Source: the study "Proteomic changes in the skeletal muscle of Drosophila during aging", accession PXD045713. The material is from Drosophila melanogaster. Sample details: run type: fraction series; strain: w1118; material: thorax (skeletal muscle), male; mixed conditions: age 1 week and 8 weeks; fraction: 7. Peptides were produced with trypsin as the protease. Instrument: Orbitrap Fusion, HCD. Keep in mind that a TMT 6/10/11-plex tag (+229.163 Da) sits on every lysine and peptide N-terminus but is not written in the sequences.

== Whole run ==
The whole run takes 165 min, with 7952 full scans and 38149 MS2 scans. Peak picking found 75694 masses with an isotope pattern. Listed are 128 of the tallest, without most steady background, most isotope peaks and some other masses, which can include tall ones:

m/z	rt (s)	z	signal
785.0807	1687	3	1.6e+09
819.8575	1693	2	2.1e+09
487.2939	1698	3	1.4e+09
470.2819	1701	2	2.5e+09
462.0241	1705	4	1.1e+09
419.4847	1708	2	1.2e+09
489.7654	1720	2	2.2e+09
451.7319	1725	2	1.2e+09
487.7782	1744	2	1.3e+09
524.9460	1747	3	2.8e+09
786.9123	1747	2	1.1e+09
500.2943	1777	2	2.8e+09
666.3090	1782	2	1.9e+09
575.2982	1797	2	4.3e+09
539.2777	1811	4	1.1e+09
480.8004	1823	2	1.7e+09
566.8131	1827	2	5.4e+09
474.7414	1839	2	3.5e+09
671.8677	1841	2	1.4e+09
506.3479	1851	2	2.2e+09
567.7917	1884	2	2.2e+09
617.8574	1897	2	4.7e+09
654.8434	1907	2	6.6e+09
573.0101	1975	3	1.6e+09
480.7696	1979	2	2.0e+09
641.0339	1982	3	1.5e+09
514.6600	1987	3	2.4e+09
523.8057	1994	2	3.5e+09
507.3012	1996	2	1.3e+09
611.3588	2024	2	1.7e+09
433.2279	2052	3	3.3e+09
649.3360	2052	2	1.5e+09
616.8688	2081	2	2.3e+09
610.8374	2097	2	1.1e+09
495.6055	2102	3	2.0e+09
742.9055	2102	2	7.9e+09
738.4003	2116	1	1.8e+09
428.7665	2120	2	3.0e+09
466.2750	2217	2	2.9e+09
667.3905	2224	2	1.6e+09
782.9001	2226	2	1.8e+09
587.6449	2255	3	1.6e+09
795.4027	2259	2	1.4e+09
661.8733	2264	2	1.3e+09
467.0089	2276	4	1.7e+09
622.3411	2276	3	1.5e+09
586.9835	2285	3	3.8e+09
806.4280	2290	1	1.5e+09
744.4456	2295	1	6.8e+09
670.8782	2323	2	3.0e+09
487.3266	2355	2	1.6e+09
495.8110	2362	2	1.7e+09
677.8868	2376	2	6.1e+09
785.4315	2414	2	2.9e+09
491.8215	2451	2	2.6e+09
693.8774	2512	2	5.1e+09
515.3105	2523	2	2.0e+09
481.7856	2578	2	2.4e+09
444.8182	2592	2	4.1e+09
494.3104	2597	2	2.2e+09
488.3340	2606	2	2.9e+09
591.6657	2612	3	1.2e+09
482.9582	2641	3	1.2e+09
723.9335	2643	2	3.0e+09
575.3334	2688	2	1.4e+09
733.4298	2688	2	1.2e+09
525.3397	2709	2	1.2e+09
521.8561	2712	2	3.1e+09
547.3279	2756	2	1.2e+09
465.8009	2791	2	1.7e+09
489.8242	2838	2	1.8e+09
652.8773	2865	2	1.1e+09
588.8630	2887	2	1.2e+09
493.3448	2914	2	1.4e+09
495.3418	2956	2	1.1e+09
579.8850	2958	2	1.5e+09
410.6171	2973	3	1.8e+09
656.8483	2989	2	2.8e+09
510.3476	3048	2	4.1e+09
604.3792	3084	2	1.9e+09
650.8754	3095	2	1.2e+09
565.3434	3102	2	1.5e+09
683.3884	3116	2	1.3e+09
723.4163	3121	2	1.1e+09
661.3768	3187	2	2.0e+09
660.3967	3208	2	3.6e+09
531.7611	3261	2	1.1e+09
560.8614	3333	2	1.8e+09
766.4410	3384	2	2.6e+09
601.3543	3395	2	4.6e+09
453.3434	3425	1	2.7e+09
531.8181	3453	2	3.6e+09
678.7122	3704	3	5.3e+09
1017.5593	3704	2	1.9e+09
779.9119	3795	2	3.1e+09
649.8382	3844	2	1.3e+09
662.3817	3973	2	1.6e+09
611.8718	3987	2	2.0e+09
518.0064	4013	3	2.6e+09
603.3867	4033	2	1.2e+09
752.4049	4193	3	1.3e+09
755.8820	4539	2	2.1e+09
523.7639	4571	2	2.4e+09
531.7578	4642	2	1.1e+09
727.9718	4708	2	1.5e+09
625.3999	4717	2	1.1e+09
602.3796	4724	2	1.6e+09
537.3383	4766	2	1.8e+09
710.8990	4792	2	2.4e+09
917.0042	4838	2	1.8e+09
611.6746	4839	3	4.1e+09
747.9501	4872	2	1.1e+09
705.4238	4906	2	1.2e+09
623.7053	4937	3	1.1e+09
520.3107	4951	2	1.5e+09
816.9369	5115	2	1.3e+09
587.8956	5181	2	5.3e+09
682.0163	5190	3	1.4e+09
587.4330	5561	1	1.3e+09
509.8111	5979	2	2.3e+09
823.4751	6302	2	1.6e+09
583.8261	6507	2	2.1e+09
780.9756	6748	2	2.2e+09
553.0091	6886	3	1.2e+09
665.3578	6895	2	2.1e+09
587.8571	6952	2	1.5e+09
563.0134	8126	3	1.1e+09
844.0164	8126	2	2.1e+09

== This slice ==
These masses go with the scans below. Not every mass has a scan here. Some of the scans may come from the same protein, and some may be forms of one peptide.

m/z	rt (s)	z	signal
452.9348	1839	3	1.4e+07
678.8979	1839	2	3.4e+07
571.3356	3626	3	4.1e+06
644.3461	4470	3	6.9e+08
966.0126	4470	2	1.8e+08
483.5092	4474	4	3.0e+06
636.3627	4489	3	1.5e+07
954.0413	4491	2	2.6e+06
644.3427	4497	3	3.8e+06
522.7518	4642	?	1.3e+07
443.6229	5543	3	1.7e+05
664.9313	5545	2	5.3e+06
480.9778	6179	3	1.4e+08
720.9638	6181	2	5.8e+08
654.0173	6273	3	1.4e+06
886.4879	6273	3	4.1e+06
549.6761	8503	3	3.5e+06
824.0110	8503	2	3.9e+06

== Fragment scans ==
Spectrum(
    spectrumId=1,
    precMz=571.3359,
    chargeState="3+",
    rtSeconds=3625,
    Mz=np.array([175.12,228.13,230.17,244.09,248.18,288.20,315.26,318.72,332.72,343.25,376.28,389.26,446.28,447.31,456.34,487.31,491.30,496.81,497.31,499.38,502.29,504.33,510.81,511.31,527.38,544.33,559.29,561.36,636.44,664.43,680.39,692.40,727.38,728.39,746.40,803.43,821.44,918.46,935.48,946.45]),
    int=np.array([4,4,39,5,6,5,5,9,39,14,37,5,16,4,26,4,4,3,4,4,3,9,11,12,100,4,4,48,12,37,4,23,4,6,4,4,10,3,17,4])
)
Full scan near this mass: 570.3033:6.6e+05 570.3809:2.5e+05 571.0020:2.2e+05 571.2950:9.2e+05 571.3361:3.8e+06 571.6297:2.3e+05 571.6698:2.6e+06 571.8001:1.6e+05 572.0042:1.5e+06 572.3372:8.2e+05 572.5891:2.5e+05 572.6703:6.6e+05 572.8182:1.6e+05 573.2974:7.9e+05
Ion assignments:
y1 +K 376.28
y2 +Q 504.33
y3 +G 561.36
y4 +M 692.40
y5 +E 821.44
y6 +N 935.48
b1 +L 343.25
b2 +I 456.34
b3 +A 527.38
b4 +H 664.43
b4(2+) 332.72
b5(2+) +I 389.26
b6(2+) +N 446.28
b7(2+) +E 510.81
y2-NH3 487.31
y3-NH3 544.33
y5-H2O 803.43
y6-NH3 918.46
b7-NH3(2+) 502.29
a1 315.26
a3 499.38
a4 636.44
internal-IN 228.13
internal-NE 244.09
whole tag 230.17
b7(2+) M+1 511.31
Top hit: LIAHINEMGQK (confident, 99%)
From: Negative elongation factor B (NELF-B, Q9Y113)

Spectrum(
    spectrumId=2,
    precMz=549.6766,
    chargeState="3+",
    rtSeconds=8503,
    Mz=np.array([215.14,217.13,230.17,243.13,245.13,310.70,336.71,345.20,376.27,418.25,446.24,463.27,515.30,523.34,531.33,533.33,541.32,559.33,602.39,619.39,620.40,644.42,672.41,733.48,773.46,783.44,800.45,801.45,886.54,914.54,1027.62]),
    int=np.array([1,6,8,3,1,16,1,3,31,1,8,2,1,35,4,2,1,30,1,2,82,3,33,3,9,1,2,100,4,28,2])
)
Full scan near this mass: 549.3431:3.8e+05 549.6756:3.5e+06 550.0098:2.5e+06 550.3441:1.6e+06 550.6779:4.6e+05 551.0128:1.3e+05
Ion assignments:
y1 +K 376.27
y2 +F 523.34
y3 +P 620.40
y3(2+) 310.70
y4 +L 733.48
b1 +D 345.20
b2 +T 446.24
b3 +L 559.33
b4 +L 672.41
b5 +E 801.45
b6 +L 914.54
b7 +L 1027.62
y3-H2O 602.39
b3-H2O 541.32
b5-H2O 783.44
a2 418.25
a3 531.33
a4 644.42
a5 773.46
a6 886.54
internal-TL 215.14
internal-PF-CO 217.13
internal-LE 243.13
internal-PF 245.13
whole tag 230.17
Top hit: DTLLELLPFK (confident, 99%)
From: Sulfhydryl oxidase (Qsox2, Q9VD61)

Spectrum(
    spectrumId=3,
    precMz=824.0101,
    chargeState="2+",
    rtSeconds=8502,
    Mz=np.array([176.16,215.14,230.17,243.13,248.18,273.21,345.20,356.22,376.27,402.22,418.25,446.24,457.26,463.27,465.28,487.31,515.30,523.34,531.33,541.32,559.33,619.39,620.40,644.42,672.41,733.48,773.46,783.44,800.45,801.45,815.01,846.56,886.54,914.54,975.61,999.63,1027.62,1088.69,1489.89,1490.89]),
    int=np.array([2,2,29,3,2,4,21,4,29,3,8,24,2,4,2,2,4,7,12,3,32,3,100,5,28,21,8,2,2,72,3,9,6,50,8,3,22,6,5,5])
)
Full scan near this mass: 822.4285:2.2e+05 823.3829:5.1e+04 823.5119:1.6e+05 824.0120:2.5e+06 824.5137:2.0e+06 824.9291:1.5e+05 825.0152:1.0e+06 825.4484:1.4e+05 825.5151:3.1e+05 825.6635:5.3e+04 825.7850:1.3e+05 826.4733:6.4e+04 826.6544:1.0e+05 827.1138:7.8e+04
The same neutral mass as scan 2, in a different charge state and at about the same time. The peaks in common include that scan's b4, b5, b6, b7, y1, y2, y3 and y4.
Ion assignments:
y1 +K 376.27
y2 +F 523.34
y3 +P 620.40
y4 +L 733.48
y5 +L 846.56
y6 +E 975.61
y7 +L 1088.69
b1 +D 345.20
b2 +T 446.24
b3 +L 559.33
b4 +L 672.41
b5 +E 801.45
b6 +L 914.54
b7 +L 1027.62
b3-H2O 541.32
b5-H2O 783.44
a2 418.25
a3 531.33
a4 644.42
a5 773.46
a6 886.54
a7 999.63
parent-H2O(2+) 815.01
internal-TL 215.14
internal-LE 243.13
internal-LLE 356.22
internal-TLLE 457.26
whole tag 230.17
Top hit: DTLLELLPFK (confident, 99%)
From: Sulfhydryl oxidase (Qsox2, Q9VD61)

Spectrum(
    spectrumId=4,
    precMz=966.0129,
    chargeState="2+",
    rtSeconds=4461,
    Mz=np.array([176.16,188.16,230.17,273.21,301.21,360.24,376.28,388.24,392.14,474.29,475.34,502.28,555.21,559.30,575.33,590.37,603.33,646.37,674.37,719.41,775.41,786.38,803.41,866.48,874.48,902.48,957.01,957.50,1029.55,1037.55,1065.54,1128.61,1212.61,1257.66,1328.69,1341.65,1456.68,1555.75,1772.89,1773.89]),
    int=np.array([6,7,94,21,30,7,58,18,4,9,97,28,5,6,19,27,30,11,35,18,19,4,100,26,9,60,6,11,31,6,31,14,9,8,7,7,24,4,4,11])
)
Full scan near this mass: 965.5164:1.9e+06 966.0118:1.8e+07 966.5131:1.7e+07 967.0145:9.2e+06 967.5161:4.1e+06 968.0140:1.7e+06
Ion assignments:
y1 +K 376.28
y2 +V 475.34
y3 +D 590.37
y4 +E 719.41
y5 +F 866.48
y6 +Y 1029.55
y7 +V 1128.61
y8 +E 1257.66
y9 +A 1328.69
b1 +A 301.21
b2 +S 388.24
b3 +N 502.28
b4 +T 603.33
b5 +A 674.37
b6 +E 803.41
b7 +V 902.48
b8 +Y 1065.54
b9 +F 1212.61
b10 +E 1341.65
b11 +D 1456.68
b12 +V 1555.75
b6-NH3 786.38
a1 273.21
a2 360.24
a3 474.29
a4 575.33
a5 646.37
a6 775.41
a7 874.48
a8 1037.55
parent-H2O(2+) 957.01
parent-NH3(2+) 957.50
internal-FED 392.14
internal-YFED 555.21
whole tag 230.17
Top hit: ASNTAEVYFEDVK (confident, 99%)
From: Very long-chain specific acyl-CoA dehydrogenase, mitochondrial (CG7461-RB, C9QPI7)

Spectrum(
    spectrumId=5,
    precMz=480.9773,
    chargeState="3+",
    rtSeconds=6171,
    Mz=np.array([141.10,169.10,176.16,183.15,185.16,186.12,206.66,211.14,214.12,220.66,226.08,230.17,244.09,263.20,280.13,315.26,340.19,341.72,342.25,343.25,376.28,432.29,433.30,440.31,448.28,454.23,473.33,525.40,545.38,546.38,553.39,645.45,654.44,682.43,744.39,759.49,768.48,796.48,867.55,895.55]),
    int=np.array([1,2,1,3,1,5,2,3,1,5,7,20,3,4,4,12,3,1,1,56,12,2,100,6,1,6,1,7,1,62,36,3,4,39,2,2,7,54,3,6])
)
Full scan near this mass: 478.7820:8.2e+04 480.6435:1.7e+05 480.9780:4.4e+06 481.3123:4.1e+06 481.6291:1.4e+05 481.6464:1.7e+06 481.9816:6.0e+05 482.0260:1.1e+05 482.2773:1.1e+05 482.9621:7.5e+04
Ion assignments:
y1 +K 376.28
y2 +G 433.30
y3 +L 546.38
y4 +V 645.45
y5 +N 759.49
b1 +I 343.25
b2 +P 440.31
b3 +I 553.39
b4 +E 682.43
b5 +N 796.48
b6 +V 895.55
a1 315.26
a3 525.40
a4 654.44
a5 768.48
a6 867.55
internal-PI-CO 183.15
internal-NV-CO 186.12
internal-PI 211.14
internal-NV 214.12
internal-EN-H2O 226.08
internal-EN 244.09
internal-PIE 340.19
internal-PIEN 454.23
whole tag 230.17
Top hit: IPIENVLGK (confident, 99%)
From: Very long-chain specific acyl-CoA dehydrogenase, mitochondrial (CG7461-RB, C9QPI7)

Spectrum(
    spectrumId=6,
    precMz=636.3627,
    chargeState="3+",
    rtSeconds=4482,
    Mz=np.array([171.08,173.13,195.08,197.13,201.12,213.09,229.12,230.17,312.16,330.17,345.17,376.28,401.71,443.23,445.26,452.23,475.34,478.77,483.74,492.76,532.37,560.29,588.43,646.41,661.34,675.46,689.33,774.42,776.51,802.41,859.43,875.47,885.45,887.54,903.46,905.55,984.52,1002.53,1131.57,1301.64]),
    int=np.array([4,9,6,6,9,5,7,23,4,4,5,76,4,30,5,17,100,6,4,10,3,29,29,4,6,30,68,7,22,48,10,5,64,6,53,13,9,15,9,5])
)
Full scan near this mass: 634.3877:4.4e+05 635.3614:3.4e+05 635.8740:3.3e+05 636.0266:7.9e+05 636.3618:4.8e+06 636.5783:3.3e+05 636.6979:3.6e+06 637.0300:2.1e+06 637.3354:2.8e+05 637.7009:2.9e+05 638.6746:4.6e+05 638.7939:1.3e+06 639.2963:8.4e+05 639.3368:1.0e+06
Ion assignments:
y1 +K 376.28
y2 +V 475.34
y3 +L 588.43
y4 +S 675.46
y5 +T 776.51
y6 +E 905.55
b2 +SQ 445.26
b3 +D 560.29
b4 +E 689.33
b5 +L 802.41
b6 +T 903.46
b7 +V 1002.53
b8 +E 1131.57
y6-H2O 887.54
b6-H2O 885.45
b7-H2O 984.52
b10-H2O 1301.64
a4 661.34
a5 774.42
a6 875.47
internal-TV-CO 173.13
internal-TV 201.12
internal-VE 229.12
internal-TVE-H2O 312.16
internal-TVE 330.17
whole tag 230.17
Top hit: SQDELTVETSLVK (confident, 99%)
From: Alpha-mannosidase (Q29QV3)

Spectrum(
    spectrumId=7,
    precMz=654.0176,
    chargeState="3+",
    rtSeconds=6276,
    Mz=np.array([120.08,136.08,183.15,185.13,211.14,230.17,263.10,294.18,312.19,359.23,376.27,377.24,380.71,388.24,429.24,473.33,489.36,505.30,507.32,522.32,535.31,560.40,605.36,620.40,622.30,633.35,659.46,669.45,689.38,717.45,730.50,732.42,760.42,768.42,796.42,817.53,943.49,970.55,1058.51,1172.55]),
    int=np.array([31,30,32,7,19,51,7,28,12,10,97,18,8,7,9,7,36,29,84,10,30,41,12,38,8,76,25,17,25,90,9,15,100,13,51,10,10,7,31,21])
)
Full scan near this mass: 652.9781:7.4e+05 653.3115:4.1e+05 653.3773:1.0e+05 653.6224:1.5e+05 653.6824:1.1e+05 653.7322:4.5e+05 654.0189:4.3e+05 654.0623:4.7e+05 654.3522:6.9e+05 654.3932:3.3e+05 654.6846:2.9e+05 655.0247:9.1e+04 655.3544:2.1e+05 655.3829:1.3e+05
Ion assignments:
y1 +K 376.27
y2 +M 507.32
y3 +L 620.40
y4 +P 717.45
y4(2+) 359.23
b1 +F 377.24
b2 +Q 505.30
b3 +Q 633.35
b4 +Y 796.42
b5 +F 943.49
b6 +D 1058.51
b7 +N 1172.55
a3 605.36
a4 768.42
internal-PL-CO 183.15
internal-PL 211.14
internal-FD 263.10
Imm-F 120.08
Imm-Y 136.08
whole tag 230.17
Top hit: FQQYFDNAPLMK (confident, 99%)
From: ATP-dependent RNA helicase DHX15 homolog (Dhx15, Q7K3M5)

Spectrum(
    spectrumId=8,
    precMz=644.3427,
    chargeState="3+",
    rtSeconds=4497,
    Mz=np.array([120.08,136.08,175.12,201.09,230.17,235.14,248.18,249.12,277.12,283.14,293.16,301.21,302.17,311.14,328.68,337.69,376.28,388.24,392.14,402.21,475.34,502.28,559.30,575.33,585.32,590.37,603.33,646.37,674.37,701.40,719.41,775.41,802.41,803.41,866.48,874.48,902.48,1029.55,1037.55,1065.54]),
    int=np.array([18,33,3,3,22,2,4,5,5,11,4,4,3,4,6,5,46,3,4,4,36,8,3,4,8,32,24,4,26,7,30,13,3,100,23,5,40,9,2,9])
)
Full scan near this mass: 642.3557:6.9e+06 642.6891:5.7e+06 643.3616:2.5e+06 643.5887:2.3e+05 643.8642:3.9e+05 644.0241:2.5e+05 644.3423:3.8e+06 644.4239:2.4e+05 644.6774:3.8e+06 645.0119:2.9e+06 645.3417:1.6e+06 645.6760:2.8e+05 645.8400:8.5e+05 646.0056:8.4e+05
Same neutral mass as scan 4, at another charge. Recurring here: scan 4's b7, b8, y1, y2, y3, y4, y5 and y6.
Ion assignments:
y1 +K 376.28
y2 +V 475.34
y3 +D 590.37
y4 +E 719.41
y5 +F 866.48
y6 +Y 1029.55
b1 +A 301.21
b2 +S 388.24
b3 +N 502.28
b4 +T 603.33
b5 +A 674.37
b6 +E 803.41
b7 +V 902.48
b8 +Y 1065.54
y4-H2O 701.40
b4-H2O 585.32
a4 575.33
a5 646.37
a6 775.41
a7 874.48
a8 1037.55
internal-AE 201.09
internal-FE-CO 249.12
internal-FE 277.12
internal-YF-CO 283.14
internal-YF 311.14
internal-FED 392.14
Imm-F 120.08
Imm-Y 136.08
whole tag 230.17
Top hit: ASNTAEVYFEDVK (confident, 99%)
From: Very long-chain specific acyl-CoA dehydrogenase, mitochondrial (CG7461-RB, C9QPI7)

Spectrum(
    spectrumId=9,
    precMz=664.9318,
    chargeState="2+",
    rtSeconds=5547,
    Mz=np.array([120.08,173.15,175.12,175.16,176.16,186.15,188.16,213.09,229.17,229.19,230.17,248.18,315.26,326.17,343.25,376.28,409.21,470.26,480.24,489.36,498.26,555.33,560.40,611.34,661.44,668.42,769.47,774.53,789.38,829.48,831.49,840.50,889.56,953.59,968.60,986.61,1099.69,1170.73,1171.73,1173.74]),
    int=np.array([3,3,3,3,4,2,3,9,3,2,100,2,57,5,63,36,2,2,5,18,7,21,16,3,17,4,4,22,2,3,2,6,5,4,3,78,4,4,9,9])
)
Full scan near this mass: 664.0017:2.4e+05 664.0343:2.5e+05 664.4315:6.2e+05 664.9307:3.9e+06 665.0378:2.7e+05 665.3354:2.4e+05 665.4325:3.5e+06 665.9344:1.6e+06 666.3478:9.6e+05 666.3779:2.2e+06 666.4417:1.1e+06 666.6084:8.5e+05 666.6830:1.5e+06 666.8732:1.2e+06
Ion assignments:
y1 +K 376.28
y2 +I 489.36
y3 +A 560.40
y4 +T 661.44
y5 +I 774.53
y6 +D 889.56
y7 +P 986.61
b1 +I 343.25
b3 +PD 555.33
b4 +I 668.42
b5 +T 769.47
b6 +A 840.50
b7 +I 953.59
y7-H2O 968.60
a1 315.26
internal-PD 213.09
internal-PDI 326.17
internal-PDITA 498.26
internal-PDITAI 611.34
whole tag 230.17
Top hit: IPDITAIK (confident, 99%)
From: IP13529p (anon-21Cb, Q9VPM7)

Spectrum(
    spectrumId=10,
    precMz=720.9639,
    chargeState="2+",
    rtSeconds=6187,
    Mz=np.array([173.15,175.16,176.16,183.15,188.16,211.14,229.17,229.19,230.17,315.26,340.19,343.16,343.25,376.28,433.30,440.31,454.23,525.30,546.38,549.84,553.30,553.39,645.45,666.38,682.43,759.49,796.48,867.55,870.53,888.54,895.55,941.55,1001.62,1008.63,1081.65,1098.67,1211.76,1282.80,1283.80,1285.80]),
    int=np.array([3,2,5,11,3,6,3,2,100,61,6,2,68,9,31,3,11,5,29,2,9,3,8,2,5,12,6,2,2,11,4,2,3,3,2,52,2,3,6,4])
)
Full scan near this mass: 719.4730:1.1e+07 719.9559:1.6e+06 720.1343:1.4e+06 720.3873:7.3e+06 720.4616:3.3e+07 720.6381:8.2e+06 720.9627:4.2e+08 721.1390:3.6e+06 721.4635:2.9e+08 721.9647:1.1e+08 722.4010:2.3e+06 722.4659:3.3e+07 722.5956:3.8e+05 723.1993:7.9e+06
Same neutral mass as scan 5, in a different charge state and at about the same time. Recurring here: scan 5's b4, b5, b6, y1, y2, y3, y4 and y5.
Ion assignments:
y1 +K 376.28
y2 +G 433.30
y3 +L 546.38
y4 +V 645.45
y5 +N 759.49
y6 +E 888.54
y7 +I 1001.62
y8 +P 1098.67
y8(2+) 549.84
b1 +I 343.25
b2 +P 440.31
b3 +I 553.39
b4 +E 682.43
b5 +N 796.48
b6 +V 895.55
b7 +L 1008.63
y6-H2O 870.53
y8-NH3 1081.65
a1 315.26
a6 867.55
internal-PI-CO 183.15
internal-PI 211.14
internal-PIE 340.19
internal-ENV 343.16
internal-PIEN 454.23
internal-PIENV 553.30
internal-PIENVL 666.38
whole tag 230.17
Top hit: IPIENVLGK (confident, 99%)
From: Very long-chain specific acyl-CoA dehydrogenase, mitochondrial (CG7461-RB, C9QPI7)

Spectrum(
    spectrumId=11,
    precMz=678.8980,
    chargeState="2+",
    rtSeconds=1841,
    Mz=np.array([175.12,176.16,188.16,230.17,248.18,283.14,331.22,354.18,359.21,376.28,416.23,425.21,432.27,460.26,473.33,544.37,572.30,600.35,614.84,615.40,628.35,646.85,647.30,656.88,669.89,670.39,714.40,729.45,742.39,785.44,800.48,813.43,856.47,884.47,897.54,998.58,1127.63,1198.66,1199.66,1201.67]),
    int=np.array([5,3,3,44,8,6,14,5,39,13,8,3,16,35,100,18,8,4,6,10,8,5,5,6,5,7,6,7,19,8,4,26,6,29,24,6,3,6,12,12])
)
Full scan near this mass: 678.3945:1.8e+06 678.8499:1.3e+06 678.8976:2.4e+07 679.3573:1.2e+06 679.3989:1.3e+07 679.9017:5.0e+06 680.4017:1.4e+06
Ion assignments:
y1 +K 376.28
y2 +P 473.33
y3 +A 544.37
y4 +A 615.40
y5 +N 729.45
y6 +A 800.48
y7 +P 897.54
y8 +T 998.58
b1 +E 359.21
b2 +T 460.26
b4 +PA 628.35
b5 +N 742.39
b6 +A 813.43
b7 +A 884.47
a1 331.22
a2 432.27
a4 600.35
a5 714.40
a6 785.44
a7 856.47
parent-H2O(2+) 669.89
parent-NH3(2+) 670.39
internal-PAN 283.14
internal-PANA 354.18
internal-PANAA 425.21
whole tag 230.17
Top hit: ETPANAAPK (confident, 99%)
From: Relative of woc, isoform C (row, A0A0B4KER0)

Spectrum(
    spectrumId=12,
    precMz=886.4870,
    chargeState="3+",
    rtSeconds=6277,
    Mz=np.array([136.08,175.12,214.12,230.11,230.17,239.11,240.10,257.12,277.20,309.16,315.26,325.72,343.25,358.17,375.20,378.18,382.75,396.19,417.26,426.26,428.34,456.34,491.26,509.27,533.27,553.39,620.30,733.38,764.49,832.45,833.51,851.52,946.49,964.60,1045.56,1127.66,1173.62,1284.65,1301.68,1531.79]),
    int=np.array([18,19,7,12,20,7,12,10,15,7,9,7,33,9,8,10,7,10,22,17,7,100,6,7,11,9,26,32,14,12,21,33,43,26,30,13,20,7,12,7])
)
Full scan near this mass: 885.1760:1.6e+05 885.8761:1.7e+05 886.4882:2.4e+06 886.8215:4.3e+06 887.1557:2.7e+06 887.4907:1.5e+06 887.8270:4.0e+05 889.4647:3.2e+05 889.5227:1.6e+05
Ion assignments:
y1 +R 175.12
y3 +AE 375.20
y5 +SA 533.27
y6 +S 620.30
y7 +L 733.38
y8 +V 832.45
y9 +N 946.49
y10 +V 1045.56
y11 +Q 1173.62
y12 +Q 1301.68
b1 +L 343.25
b2 +L 456.34
b3 +P 553.39
b5 +PN 764.49
b6 +S 851.52
b7 +L 964.60
b8 +Y 1127.66
y3-NH3 358.17
y12-NH3 1284.65
b6-H2O 833.51
a1 315.26
a2 428.34
internal-VN 214.12
internal-TQ 230.11
internal-QQ 257.12
internal-PPN 309.16
internal-PPNS 396.19
internal-PPNSL 509.27
Imm-Y 136.08
whole tag 230.17
Top hit: LLPPNSLYTQQQVNVLSSAAER (confident, 99%)
From: GH19849p (Dmel\CG6656, Q9VD68)

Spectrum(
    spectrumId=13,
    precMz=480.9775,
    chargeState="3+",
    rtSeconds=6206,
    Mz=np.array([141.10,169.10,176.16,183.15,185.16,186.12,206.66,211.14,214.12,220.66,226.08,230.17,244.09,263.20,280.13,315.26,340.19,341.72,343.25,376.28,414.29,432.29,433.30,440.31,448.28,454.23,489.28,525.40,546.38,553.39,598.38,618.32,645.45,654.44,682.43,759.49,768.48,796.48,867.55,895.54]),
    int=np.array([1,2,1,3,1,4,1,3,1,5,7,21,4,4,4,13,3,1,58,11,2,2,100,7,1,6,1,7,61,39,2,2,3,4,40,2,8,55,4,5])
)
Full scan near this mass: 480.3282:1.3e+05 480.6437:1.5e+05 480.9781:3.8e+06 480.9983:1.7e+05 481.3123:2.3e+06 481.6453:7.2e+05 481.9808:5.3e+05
The same precursor as scan 5. Shared peaks include scan 5's b4, b5, b6, y1, y2, y3, y4 and y5.
Ion assignments:
y1 +K 376.28
y2 +G 433.30
y3 +L 546.38
y4 +V 645.45
y5 +N 759.49
b1 +I 343.25
b2 +P 440.31
b3 +I 553.39
b4 +E 682.43
b5 +N 796.48
b6 +V 895.54
a1 315.26
a3 525.40
a4 654.44
a5 768.48
a6 867.55
internal-PI-CO 183.15
internal-NV-CO 186.12
internal-PI 211.14
internal-NV 214.12
internal-EN-H2O 226.08
internal-EN 244.09
internal-PIE 340.19
internal-PIEN 454.23
whole tag 230.17
Top hit: IPIENVLGK (confident, 99%)
From: Very long-chain specific acyl-CoA dehydrogenase, mitochondrial (CG7461-RB, C9QPI7)

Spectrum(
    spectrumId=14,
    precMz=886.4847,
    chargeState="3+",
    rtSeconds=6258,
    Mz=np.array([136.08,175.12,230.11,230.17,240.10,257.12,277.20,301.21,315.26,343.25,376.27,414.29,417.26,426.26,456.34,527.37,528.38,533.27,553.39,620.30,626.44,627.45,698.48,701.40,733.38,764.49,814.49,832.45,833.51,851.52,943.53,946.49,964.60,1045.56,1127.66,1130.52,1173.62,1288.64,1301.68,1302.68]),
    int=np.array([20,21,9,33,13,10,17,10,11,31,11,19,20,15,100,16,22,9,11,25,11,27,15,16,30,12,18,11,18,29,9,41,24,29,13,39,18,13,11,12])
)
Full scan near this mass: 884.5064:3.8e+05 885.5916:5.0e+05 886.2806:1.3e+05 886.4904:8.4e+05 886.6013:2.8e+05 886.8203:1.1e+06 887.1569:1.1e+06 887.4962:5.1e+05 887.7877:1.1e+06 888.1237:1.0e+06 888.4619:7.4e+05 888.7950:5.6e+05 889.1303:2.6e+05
The same precursor as scan 12 and at about the same time. Shared peaks include that scan's y5, y6, y7, y8, y9, y10, y11 and y12.
Ion assignments:
y1 +R 175.12
y5 533.27
y6 +S 620.30
y7 +L 733.38
y8 +V 832.45
y9 +N 946.49
y10 +V 1045.56
y11 +Q 1173.62
y12 +Q 1301.68
b1 +L 343.25
b2 +L 456.34
b3 +P 553.39
b5 +PN 764.49
b6 +S 851.52
b7 +L 964.60
b8 +Y 1127.66
b6-H2O 833.51
a1 315.26
internal-TQ 230.11
internal-QQ 257.12
Imm-Y 136.08
whole tag 230.17
y12 M+1 1302.68
Top hit: LLPPNSLYTQQQVNVLSSAAER (confident, 99%)
From: GH19849p (Dmel\CG6656, Q9VD68)

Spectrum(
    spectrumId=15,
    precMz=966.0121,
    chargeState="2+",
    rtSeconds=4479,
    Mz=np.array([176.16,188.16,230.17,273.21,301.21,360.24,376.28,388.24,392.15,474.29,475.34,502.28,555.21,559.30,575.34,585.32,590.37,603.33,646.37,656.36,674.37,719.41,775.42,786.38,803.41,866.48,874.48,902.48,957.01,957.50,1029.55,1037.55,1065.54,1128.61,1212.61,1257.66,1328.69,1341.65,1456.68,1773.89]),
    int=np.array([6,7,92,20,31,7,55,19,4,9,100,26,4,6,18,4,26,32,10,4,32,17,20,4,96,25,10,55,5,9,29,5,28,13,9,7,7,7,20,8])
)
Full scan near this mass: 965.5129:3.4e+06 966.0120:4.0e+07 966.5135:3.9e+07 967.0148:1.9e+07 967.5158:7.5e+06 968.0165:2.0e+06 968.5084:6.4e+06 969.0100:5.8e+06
Same precursor as scan 4 and at about the same time. Recurring here: scan 4's y2, y3, y4, y5, y6, y7, y8 and y9.
Ion assignments:
y1 +K 376.28
y2 +V 475.34
y3 +D 590.37
y4 +E 719.41
y5 +F 866.48
y6 +Y 1029.55
y7 +V 1128.61
y8 +E 1257.66
y9 +A 1328.69
b1 +A 301.21
b2 +S 388.24
b3 +N 502.28
b4 +T 603.33
b5 +A 674.37
b6 +E 803.41
b7 +V 902.48
b8 +Y 1065.54
b9 +F 1212.61
b10 +E 1341.65
b11 +D 1456.68
b4-H2O 585.32
b5-H2O 656.36
b6-NH3 786.38
a1 273.21
a2 360.24
a3 474.29
a4 575.34
a5 646.37
a6 775.42
a7 874.48
a8 1037.55
parent-H2O(2+) 957.01
parent-NH3(2+) 957.50
internal-FED 392.15
internal-YFED 555.21
whole tag 230.17
Top hit: ASNTAEVYFEDVK (confident, 99%)
From: Very long-chain specific acyl-CoA dehydrogenase, mitochondrial (CG7461-RB, C9QPI7)

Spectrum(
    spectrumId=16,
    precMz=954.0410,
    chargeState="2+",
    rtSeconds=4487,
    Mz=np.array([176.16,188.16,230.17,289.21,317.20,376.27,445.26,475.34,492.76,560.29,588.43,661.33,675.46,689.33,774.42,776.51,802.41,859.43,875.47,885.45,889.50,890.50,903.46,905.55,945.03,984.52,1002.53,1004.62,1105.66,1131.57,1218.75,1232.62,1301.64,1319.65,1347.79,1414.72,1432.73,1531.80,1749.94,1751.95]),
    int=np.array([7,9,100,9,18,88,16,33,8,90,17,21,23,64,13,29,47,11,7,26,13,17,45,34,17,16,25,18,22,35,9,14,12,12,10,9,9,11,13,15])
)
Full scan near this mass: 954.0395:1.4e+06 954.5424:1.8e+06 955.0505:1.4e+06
The same neutral mass as scan 6, in a different charge state and at about the same time. The peaks in common include scan 6's b7, b8, y1, y2, y3, y4, y5 and y6.
Ion assignments:
y1 +K 376.27
y2 +V 475.34
y3 +L 588.43
y4 +S 675.46
y5 +T 776.51
y6 +E 905.55
y7 +V 1004.62
y8 +T 1105.66
y9 +L 1218.75
y10 +E 1347.79
b1 +S 317.20
b2 +Q 445.26
b3 +D 560.29
b4 +E 689.33
b5 +L 802.41
b6 +T 903.46
b7 +V 1002.53
b8 +E 1131.57
b9 +T 1232.62
b10 +S 1319.65
b11 +L 1432.73
b12 +V 1531.80
b6-H2O 885.45
b7-H2O 984.52
b10-H2O 1301.64
b11-H2O 1414.72
a1 289.21
a4 661.33
a5 774.42
a6 875.47
parent-H2O(2+) 945.03
whole tag 230.17
Top hit: SQDELTVETSLVK (confident, 99%)
From: Alpha-mannosidase (Q29QV3)

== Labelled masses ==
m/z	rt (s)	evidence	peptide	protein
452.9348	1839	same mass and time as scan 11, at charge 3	ETPANAAPK	row
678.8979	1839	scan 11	ETPANAAPK	row
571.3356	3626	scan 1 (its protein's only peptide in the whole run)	LIAHINEMGQK	NELF-B (rests on one peptide)
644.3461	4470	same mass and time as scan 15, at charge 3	ASNTAEVYFEDVK	Very long-chain specific acyl-CoA dehydrogenase, mitochondrial (C9QPI7)
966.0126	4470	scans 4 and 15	ASNTAEVYFEDVK	Very long-chain specific acyl-CoA dehydrogenase, mitochondrial (C9QPI7)
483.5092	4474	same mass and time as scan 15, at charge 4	ASNTAEVYFEDVK	Very long-chain specific acyl-CoA dehydrogenase, mitochondrial (C9QPI7)
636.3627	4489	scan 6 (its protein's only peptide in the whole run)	SQDELTVETSLVK	Alpha-mannosidase (Q29QV3) (rests on one peptide)
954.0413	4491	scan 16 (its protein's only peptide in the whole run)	SQDELTVETSLVK	Alpha-mannosidase (Q29QV3) (rests on one peptide)
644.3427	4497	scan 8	ASNTAEVYFEDVK	Very long-chain specific acyl-CoA dehydrogenase, mitochondrial (C9QPI7)
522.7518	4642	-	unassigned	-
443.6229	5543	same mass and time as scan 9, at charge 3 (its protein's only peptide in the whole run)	IPDITAIK	anon-21Cb (rests on one peptide)
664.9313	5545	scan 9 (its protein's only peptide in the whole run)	IPDITAIK	anon-21Cb (rests on one peptide)
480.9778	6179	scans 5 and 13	IPIENVLGK	Very long-chain specific acyl-CoA dehydrogenase, mitochondrial (C9QPI7)
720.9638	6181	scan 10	IPIENVLGK	Very long-chain specific acyl-CoA dehydrogenase, mitochondrial (C9QPI7)
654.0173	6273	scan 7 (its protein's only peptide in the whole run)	FQQYFDNAPLMK	Dhx15 (rests on one peptide)
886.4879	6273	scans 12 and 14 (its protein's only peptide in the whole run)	LLPPNSLYTQQQVNVLSSAAER	GH19849p (Q9VD68) (rests on one peptide)
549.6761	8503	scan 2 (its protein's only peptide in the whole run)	DTLLELLPFK	Qsox2 (rests on one peptide)
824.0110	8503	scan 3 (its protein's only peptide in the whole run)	DTLLELLPFK	Qsox2 (rests on one peptide)

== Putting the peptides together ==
- Scans 4, 5, 8, 10, 13 and 15: 2 peptides of Very long-chain specific acyl-CoA dehydrogenase, mitochondrial (CG7461-RB, C9QPI7). These scans cover residues 294-315 of its 644 residues.